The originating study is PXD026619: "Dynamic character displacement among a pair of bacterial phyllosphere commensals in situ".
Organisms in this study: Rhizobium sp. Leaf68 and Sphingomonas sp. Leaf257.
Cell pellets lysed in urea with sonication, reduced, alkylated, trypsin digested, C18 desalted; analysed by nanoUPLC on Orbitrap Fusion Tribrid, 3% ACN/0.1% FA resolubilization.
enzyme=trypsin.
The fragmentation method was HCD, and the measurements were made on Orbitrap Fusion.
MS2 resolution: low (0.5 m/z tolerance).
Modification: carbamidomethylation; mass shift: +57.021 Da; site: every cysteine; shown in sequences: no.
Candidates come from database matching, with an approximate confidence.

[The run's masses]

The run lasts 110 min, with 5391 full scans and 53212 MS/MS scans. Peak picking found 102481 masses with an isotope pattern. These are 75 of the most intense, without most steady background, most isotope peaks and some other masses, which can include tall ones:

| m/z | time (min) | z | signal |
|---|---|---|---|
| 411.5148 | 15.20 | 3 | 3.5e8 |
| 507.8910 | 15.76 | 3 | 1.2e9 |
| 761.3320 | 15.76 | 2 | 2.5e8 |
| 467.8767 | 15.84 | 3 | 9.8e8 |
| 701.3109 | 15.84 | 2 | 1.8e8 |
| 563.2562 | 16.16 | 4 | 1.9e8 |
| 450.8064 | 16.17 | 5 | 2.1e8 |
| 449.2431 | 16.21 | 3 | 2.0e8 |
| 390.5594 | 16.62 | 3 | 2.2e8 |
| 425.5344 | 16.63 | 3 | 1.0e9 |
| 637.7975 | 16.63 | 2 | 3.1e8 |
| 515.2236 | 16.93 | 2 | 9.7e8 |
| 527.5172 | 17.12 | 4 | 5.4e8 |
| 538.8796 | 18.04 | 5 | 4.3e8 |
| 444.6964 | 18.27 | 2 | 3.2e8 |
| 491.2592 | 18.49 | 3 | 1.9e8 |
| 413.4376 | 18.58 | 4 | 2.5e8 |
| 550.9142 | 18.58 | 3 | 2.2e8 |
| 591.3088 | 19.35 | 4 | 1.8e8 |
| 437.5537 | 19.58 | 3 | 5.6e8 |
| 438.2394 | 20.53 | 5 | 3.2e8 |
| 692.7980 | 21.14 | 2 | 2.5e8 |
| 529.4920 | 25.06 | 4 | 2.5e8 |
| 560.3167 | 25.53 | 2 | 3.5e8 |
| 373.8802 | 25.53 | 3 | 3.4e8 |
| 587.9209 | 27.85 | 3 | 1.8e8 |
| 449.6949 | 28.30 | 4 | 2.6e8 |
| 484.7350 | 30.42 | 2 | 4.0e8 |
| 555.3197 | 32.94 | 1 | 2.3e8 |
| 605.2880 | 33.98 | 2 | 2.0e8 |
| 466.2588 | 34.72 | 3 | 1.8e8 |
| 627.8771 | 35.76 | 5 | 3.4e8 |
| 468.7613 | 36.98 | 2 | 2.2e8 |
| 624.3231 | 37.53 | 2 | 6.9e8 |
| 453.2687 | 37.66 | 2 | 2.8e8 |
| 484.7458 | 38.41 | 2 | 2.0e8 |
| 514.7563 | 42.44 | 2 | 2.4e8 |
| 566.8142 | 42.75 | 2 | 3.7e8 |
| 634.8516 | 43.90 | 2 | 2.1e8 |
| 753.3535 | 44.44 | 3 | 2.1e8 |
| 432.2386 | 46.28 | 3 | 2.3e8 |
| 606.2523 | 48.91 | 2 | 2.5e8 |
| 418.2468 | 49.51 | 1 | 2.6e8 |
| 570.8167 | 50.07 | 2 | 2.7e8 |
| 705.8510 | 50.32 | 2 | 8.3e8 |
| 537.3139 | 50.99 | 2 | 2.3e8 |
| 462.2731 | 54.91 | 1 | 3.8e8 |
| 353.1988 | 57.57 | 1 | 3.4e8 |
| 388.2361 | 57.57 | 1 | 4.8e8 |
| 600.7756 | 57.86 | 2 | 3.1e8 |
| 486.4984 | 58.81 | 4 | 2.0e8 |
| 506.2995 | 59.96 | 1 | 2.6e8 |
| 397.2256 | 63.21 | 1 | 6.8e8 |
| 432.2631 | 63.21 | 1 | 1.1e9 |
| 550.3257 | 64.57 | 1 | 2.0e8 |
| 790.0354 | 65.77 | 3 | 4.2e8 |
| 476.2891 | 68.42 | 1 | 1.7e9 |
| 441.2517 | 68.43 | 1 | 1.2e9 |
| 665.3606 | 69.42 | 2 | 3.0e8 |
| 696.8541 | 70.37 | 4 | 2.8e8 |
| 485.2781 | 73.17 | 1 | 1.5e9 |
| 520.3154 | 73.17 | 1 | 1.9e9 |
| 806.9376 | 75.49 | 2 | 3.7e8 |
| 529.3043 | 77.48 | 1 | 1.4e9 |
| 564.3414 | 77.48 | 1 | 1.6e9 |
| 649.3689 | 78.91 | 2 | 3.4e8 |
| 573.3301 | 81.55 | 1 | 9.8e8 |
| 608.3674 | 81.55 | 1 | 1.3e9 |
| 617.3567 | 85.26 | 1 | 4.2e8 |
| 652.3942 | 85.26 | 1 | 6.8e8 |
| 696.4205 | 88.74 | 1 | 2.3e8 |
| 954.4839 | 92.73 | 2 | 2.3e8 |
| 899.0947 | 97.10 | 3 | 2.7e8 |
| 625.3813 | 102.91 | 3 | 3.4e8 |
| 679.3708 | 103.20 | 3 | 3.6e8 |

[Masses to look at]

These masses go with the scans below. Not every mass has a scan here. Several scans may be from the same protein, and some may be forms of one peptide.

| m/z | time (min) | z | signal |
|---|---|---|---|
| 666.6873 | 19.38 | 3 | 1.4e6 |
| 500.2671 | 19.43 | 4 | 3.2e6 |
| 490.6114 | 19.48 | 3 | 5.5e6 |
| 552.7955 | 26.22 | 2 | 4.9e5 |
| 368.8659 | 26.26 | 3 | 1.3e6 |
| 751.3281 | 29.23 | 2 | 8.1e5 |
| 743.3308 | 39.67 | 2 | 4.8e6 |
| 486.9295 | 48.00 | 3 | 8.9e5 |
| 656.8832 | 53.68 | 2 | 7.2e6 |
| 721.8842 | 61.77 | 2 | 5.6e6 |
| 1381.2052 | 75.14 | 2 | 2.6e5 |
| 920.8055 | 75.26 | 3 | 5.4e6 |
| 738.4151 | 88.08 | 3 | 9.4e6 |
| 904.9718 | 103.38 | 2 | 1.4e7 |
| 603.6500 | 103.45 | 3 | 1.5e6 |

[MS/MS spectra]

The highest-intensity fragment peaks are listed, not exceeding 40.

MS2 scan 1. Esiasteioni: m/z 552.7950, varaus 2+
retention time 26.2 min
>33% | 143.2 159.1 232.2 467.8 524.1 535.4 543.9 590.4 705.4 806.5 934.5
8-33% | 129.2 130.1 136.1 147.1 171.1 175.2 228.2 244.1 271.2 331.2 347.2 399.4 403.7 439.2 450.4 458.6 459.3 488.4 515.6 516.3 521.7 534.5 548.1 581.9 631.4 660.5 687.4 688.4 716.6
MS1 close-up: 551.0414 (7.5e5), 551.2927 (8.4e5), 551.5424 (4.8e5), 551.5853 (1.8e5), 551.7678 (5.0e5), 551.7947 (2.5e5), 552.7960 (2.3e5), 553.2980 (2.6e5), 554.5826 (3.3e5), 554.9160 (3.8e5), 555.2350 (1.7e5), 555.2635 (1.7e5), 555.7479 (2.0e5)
Best candidate: GLGATDMKGVR
How sure: confident, 99%
Next best: nothing close
Annotated peaks:
467.8 y9^2
543.9 p-H2O^2
143.2 a2
934.5 y9
806.5 y7
590.4 y5
705.4 y6
228.2 b3
403.7 y7^2
171.1 b2
459.3 y4
175.2 y1
688.4 y6-NH3
271.2 a4
439.2 y8^2
687.4 y6-H2O
331.2 y3

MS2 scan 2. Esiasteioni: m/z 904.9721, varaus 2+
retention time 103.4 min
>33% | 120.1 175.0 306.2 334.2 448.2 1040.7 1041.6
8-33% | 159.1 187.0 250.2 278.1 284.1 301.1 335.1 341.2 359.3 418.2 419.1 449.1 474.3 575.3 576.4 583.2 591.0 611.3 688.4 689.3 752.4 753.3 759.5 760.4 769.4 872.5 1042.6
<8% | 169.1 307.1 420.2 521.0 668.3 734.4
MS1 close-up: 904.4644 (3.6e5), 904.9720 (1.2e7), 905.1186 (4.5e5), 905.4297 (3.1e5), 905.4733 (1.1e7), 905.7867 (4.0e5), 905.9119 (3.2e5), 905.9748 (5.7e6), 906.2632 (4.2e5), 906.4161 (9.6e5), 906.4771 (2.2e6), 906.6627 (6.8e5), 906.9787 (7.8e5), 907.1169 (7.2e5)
Best candidate: FWNYGTPALAITDALR
How sure: confident, 99%
Next best: nothing close
Annotated peaks:
1040.7 y10
334.2 b2
1041.6 y10+i
448.2 b3
175.0 y1
306.2 a2
359.3 y3
759.5 y7
688.4 y6
575.3 y5
159.1 immonium W
449.1 b3+i
872.5 y8
760.4 y7+i
474.3 y4
591.0 y12-H2O^2
752.4 b6-NH3
341.2 y3-H2O
611.3 b4
583.2 a4
769.4 b6
689.3 y6+i
576.4 y5+i
521.0 y10^2
668.3 b5

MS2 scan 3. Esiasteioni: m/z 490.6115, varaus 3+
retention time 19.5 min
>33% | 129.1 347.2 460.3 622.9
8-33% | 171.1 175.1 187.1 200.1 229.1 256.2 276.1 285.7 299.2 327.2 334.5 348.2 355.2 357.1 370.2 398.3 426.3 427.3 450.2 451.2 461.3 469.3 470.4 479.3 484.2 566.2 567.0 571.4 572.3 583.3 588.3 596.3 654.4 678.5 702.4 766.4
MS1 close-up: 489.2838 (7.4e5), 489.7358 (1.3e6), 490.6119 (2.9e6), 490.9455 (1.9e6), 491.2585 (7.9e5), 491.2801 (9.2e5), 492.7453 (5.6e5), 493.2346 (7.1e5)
Best candidate: AKVVAGGANNQLATR
How sure: confident, 99%
Next best: nothing close
Annotated peaks:
460.3 y4
347.2 y3
175.1 y1
200.1 b2
276.1 y2
461.3 y4+i
588.3 y5
398.3 b4
583.3 b7
299.2 b3
702.4 y6
469.3 b5
370.2 a4
654.4 b8
571.4 y5-NH3

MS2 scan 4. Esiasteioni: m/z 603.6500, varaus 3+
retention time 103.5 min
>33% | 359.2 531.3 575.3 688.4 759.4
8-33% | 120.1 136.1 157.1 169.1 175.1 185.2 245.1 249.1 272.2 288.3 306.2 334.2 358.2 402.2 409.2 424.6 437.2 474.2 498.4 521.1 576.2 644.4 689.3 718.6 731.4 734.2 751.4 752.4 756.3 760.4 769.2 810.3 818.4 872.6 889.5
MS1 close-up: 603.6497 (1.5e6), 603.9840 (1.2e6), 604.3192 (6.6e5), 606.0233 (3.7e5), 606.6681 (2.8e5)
Same neutral mass as scan 2, at another charge and at about the same time. The peaks in common include that scan's y1, y3, y4, y5, y6, y7, y8 and y10^2.
Best candidate: FWNYGTPALAITDALR
How sure: confident, 99%
Next best: nothing close
Annotated peaks:
575.3 y5
688.4 y6
759.4 y7
359.2 y3
175.1 y1
474.2 y4
157.1 y1-H2O
120.1 immonium F
872.6 y8
576.2 y5+i
288.3 y2
136.1 immonium Y
689.3 y6+i
769.2 b6
306.2 a2
752.4 b14-H2O^2 or b6-NH3
334.2 b2
751.4 b6-H2O
760.4 y7+i
521.1 y10^2

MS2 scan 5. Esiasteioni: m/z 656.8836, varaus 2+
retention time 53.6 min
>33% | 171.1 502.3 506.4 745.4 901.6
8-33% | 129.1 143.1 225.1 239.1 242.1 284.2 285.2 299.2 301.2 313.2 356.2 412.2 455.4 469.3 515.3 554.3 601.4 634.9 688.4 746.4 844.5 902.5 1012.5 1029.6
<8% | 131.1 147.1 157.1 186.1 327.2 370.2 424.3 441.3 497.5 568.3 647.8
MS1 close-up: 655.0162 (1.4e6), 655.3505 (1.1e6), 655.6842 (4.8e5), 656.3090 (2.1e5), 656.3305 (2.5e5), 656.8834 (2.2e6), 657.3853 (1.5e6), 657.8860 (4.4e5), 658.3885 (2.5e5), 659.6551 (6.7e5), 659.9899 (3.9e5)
Best candidate: VAIQGVGSVGGGLAK
How sure: confident, 99%
Next best: nothing close
Annotated peaks:
745.4 y9
901.6 y11
506.4 y12-H2O^2
171.1 b2
502.3 y6
746.4 y9+i
1012.5 y12-NH3
902.5 y11+i
844.5 y10
1029.6 y12
284.2 b3
688.4 y8
601.4 y7
515.3 y12^2
469.3 b5
301.2 y7^2
313.2 y3-H2O
143.1 a2
412.2 b4
129.1 y1-H2O
647.8 p-H2O^2
147.1 y1
370.2 y4-H2O
441.3 a5
568.3 b6

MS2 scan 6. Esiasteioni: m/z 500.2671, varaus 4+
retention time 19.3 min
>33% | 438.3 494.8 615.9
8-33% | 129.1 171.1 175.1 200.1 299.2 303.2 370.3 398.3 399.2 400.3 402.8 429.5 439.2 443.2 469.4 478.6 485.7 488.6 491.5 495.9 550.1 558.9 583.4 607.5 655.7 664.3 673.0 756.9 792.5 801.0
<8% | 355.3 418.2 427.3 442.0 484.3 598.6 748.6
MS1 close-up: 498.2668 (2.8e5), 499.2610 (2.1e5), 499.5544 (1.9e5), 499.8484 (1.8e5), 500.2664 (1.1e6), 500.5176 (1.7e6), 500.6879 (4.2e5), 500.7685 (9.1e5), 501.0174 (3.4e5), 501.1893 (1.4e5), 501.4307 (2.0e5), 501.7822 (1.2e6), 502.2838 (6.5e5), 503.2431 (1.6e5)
Against scan 3, this peptide measures about 528.23 Da heavier. Recurring here: that scan's b2, b3, b4, b5, b7 and y1.
Best candidate: AKVVAGGANNQLATREDGAR
How sure: confident, 99%
Next best: nothing close
Annotated peaks:
438.3 y8^2
494.8 y9^2
615.9 y11^2
558.9 y10^2
303.2 y3
402.8 y7^2
673.0 y12^2
398.3 b4
583.4 b7
469.4 b5
801.0 y16^2
175.1 y1
200.1 b2
370.3 a4
299.2 b3
418.2 y4
442.0 b10^2

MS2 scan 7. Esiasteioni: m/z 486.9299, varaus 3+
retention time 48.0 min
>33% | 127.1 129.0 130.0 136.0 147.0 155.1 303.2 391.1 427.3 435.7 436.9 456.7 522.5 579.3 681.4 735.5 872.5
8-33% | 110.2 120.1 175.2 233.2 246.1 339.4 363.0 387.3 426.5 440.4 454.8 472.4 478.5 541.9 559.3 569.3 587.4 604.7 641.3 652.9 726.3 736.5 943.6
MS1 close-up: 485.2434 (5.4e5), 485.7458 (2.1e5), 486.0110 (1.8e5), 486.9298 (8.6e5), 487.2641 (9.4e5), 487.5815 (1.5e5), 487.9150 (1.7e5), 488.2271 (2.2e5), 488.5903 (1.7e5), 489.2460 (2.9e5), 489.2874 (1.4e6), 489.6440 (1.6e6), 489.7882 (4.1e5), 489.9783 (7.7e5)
Best candidate: PGPYTAHGVYLGVK
How sure: confident, 99%
Next best: nothing close
Annotated peaks:
681.4 y13^2
735.5 y7
129.0 y1-H2O
436.9 y8^2
155.1 b2
127.1 a2
147.0 y1
872.5 y8
391.1 b8^2
435.7 y12^3
136.0 immonium Y
579.3 y5
303.2 y3
522.5 b10^2
604.7 y11^2
736.5 y7+i
472.4 y9^2
387.3 a4
652.9 y12^2
587.4 b6
454.8 y13^3
246.1 y2
569.3 b6-H2O
363.0 b7^2
943.6 y9
110.2 immonium H
559.3 a6

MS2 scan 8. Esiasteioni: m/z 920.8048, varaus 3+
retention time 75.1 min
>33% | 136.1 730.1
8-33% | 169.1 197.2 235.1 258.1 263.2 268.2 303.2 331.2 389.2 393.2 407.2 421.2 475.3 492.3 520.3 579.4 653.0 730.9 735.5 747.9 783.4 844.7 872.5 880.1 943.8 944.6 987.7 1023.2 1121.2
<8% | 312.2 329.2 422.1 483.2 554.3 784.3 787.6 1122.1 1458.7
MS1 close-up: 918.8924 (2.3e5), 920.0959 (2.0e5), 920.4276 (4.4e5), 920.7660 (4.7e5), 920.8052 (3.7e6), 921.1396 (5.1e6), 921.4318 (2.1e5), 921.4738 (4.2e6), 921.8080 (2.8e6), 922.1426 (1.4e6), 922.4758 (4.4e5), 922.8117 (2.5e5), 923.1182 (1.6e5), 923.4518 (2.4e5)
Against scan 7, this peptide measures about 1301.62 Da heavier. The peaks in common include that scan's y3, y5, y7 and y8.
Best candidate: YVSGLPVASGAAGGDPGPYTAHGVYLGVK
How sure: confident, 99%
Next best: nothing close
Annotated peaks:
730.1 y14^2
136.1 immonium Y
235.1 a2
492.3 a5
1023.2 y22^2
1121.2 y24^2
520.3 b5
303.2 y3
987.7 y21^2
747.9 y24^3
263.2 b2
844.7 y17^2
943.8 y20^2
389.2 b4-H2O
407.2 b4
653.0 y12^2 or y21-H2O^3
735.5 y7
880.1 y18^2
579.4 y5
872.5 y8
1458.7 y14

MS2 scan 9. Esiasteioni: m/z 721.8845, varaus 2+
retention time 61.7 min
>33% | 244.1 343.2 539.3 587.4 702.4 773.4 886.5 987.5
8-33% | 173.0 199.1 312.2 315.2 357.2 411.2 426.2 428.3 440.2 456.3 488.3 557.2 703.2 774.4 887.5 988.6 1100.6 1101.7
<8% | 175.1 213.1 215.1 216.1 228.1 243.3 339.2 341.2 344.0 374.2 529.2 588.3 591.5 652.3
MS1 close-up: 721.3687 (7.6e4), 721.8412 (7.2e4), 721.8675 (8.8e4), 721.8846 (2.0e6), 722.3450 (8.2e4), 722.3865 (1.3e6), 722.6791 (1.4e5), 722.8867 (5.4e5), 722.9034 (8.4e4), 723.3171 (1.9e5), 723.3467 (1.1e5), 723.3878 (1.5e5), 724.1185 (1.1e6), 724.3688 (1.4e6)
Best candidate: DGAVLTIADVNQAR
How sure: confident, 99%
Next best: nothing close
Annotated peaks:
244.1 b3
773.4 y7
987.5 y9
343.2 b4
886.5 y8
702.4 y6
539.3 b6-H2O
587.4 y5
1100.6 y10
315.2 a4
488.3 y4
173.0 b2
774.4 y7+i
988.6 y9+i
456.3 b5
357.2 y3-NH3
557.2 b6
887.5 y8+i
703.2 y6+i
1101.7 y10+i
428.3 a5
652.3 b7-H2O
228.1 y2-H2O
529.2 a6
588.3 y5+i
175.1 y1
591.5 y11-H2O^2
374.2 y3

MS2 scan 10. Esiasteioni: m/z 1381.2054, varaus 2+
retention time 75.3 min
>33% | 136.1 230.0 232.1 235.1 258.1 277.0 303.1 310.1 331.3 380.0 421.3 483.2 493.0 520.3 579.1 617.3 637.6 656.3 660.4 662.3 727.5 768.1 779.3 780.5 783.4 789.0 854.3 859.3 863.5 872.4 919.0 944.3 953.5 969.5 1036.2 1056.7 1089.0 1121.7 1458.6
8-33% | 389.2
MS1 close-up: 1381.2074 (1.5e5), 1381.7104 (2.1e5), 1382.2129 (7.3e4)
Best candidate: YVSGLPVASGAAGGDPGPYTAHGVYLGVK selected as M+1
How sure: fairly confident, 90%
Next best: nothing close
Annotated peaks:
520.3 b5
660.4 y6-H2O
235.1 a2
1458.6 y14
303.1 y3
872.4 y8
617.3 b6
389.2 b4-H2O

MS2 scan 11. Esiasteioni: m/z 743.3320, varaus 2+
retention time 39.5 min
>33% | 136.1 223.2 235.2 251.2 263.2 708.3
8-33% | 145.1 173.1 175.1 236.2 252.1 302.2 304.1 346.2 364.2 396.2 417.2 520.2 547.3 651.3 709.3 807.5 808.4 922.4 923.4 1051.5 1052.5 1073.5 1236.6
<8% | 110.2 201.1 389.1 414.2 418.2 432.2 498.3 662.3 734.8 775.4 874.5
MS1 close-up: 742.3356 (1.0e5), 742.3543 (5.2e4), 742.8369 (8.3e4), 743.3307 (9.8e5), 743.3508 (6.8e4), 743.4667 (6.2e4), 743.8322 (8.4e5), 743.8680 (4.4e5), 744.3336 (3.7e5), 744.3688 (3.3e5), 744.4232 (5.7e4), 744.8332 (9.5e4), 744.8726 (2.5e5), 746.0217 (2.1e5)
Best candidate: YVTAEDVGMSEER
How sure: confident, 99%
Next best: nothing close
Annotated peaks:
235.2 a2
708.3 y6
263.2 b2
922.4 y8
709.3 y6+i
807.5 y7
417.2 b4-H2O
364.2 b3
1051.5 y9
520.2 y4
923.4 y8+i
346.2 b3-H2O
808.4 y7+i
304.1 y2
1052.5 y9+i
547.3 b5-NH3
175.1 y1
651.3 y5

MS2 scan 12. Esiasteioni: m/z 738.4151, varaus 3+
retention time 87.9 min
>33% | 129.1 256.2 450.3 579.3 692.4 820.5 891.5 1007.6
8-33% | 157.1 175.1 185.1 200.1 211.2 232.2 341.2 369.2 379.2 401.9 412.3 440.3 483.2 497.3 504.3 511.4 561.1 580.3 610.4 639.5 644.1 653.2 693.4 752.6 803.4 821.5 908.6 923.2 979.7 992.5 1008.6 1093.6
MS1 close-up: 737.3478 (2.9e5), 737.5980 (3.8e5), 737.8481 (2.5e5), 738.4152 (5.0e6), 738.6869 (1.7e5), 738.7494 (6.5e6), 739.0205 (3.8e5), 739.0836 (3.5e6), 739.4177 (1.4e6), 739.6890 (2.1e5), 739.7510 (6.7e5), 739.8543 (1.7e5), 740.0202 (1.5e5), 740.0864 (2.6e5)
Best candidate: GVVLAAKPGDVITTAQLEAFGR
How sure: confident, 99%
Next best: nothing close
Annotated peaks:
579.3 y5
692.4 y6
256.2 b3
820.5 y7
450.3 y4
1007.6 b11
891.5 y8
129.1 a2
992.5 y9
369.2 b4
232.2 y2
821.5 y7+i
580.3 y5+i
511.4 b6
1093.6 y10
693.4 y6+i
379.2 y3
440.3 b5
185.1 b4^2
157.1 b2
341.2 a4
1008.6 b11+i
752.6 b16-H2O^2
979.7 y19^2
923.2 y18^2
908.6 b10
412.3 a5
561.1 b12^2
639.5 b7
653.2 b14-H2O^2 or y12^2
803.4 y7-NH3
175.1 y1
504.3 b11^2

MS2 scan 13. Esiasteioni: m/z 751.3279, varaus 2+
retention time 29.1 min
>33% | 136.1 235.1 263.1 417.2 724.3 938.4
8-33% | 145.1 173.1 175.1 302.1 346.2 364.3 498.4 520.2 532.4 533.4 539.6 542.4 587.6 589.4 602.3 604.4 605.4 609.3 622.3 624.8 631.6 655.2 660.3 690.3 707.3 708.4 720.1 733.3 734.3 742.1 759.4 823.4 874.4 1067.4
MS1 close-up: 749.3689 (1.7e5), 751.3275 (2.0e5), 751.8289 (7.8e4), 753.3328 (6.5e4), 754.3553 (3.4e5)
Against scan 11, the neutral mass is about 15.99 Da heavier. Shared peaks include that scan's b2, b3, y1 and y4. Shifted by that mass: that scan's y6 to 724.3, y7 to 823.4, y8 to 938.4, y9 to 1067.4.
Best candidate: YVTAEDVGM[Oxidation]SEER
How sure: confident, 99%
Next best: nothing close
Annotated peaks:
235.1 a2
724.3 y6
263.1 b2
938.4 y8
417.2 b4-H2O
823.4 y7
520.2 y4
346.2 b3-H2O
1067.4 y9
707.3 y6-NH3
364.3 b3
175.1 y1

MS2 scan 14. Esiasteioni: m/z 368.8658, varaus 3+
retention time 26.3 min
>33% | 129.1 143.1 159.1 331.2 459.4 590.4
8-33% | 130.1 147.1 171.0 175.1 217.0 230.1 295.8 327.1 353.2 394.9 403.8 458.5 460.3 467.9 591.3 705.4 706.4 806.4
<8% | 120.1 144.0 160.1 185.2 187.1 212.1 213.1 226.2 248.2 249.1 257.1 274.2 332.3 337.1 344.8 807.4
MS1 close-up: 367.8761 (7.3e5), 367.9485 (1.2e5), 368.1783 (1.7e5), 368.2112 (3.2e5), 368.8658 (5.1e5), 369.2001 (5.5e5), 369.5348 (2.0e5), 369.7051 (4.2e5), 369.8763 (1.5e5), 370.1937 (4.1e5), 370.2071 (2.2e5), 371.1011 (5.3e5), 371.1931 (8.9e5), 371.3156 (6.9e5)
The same neutral mass as scan 1, at another charge and at about the same time. Recurring here: scan 1's y1, y3, y4, y5, y6, y7, y7^2 and y9^2.
Best candidate: GLGATDMKGVR
How sure: confident, 99%
Next best: nothing close
Annotated peaks:
143.1 a2
331.2 y3
459.4 y4
590.4 y5
175.1 y1
705.4 y6
295.8 y5^2
403.8 y7^2
171.0 b2
467.9 y9^2
806.4 y7
353.2 y6^2
230.1 y4^2 or y6-H2O^3
460.3 y4+i
591.3 y5+i
394.9 y7-H2O^2
706.4 y6+i
257.1 y2-NH3
274.2 y2
807.4 y7+i

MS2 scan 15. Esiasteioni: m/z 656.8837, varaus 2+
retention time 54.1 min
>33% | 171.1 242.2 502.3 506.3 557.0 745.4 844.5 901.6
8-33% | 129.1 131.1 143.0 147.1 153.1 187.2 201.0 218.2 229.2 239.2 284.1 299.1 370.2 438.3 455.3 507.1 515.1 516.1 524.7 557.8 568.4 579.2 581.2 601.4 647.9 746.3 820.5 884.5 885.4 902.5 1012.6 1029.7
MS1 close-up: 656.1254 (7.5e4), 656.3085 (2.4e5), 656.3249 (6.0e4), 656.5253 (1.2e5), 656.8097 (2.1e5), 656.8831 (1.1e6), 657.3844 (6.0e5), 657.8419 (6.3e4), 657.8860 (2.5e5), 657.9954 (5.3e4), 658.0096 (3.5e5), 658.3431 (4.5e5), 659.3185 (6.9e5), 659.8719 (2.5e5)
Same precursor as scan 5 and at about the same time. Shared peaks include scan 5's b6, y1, y6, y7, y9, y10, y11 and y12.
Best candidate: VAIQGVGSVGGGLAK
How sure: confident, 99%
Next best: nothing close
Annotated peaks:
901.6 y11
745.4 y9
506.3 y12-H2O^2
171.1 b2
502.3 y6
844.5 y10
902.5 y11+i
884.5 y11-NH3
746.3 y9+i
1012.6 y12-NH3
129.1 y1-H2O
601.4 y7
1029.7 y12
218.2 y2
143.0 a2
153.1 b2-H2O
284.1 b3
147.1 y1
647.9 p-H2O^2
568.4 b6

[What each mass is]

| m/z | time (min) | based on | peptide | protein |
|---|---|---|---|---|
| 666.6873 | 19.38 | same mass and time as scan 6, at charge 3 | AKVVAGGANNQLATREDGAR | Amino acid dehydrogenase (A0ABU5LPS3) |
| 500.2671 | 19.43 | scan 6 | AKVVAGGANNQLATREDGAR | Amino acid dehydrogenase (A0ABU5LPS3) |
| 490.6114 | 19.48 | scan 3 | AKVVAGGANNQLATR | Amino acid dehydrogenase (A0ABU5LPS3) |
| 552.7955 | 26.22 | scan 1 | GLGATDMKGVR | Amino acid dehydrogenase (A0ABU5LPS3) |
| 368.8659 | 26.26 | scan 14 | GLGATDMKGVR | Amino acid dehydrogenase (A0ABU5LPS3) |
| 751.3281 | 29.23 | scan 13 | YVTAEDVGM[Oxidation]SEER | Amino acid dehydrogenase (A0ABU5LPS3) |
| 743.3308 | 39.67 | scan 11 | YVTAEDVGMSEER | Amino acid dehydrogenase (A0ABU5LPS3) |
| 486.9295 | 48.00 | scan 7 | PGPYTAHGVYLGVK | Amino acid dehydrogenase (A0ABU5LPS3) |
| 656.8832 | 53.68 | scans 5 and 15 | VAIQGVGSVGGGLAK | Amino acid dehydrogenase (A0ABU5LPS3) |
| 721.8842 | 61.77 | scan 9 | DGAVLTIADVNQAR | Amino acid dehydrogenase (A0ABU5LPS3) |
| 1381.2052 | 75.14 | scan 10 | YVSGLPVASGAAGGDPGPYTAHGVYLGVK selected as M+1 | Amino acid dehydrogenase (A0ABU5LPS3) |
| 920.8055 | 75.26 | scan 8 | YVSGLPVASGAAGGDPGPYTAHGVYLGVK | Amino acid dehydrogenase (A0ABU5LPS3) |
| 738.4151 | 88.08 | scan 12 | GVVLAAKPGDVITTAQLEAFGR | Amino acid dehydrogenase (A0ABU5LPS3) |
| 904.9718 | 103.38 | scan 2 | FWNYGTPALAITDALR | Amino acid dehydrogenase (A0ABU5LPS3) |
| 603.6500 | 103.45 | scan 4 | FWNYGTPALAITDALR | Amino acid dehydrogenase (A0ABU5LPS3) |

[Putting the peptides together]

- Scans 1, 2, 3, 4, 5, 6, 7, 8, 9, 10, 11, 12, 13, 14 and 15: 10 peptides of Amino acid dehydrogenase (N4G62_07785, A0ABU5LPS3, Sphingomonas sanguinis). These scans cover residues 45-60, 81-102, 111-123, 133-161, 167-192, 197-210 and 255-274 of its 348 residues.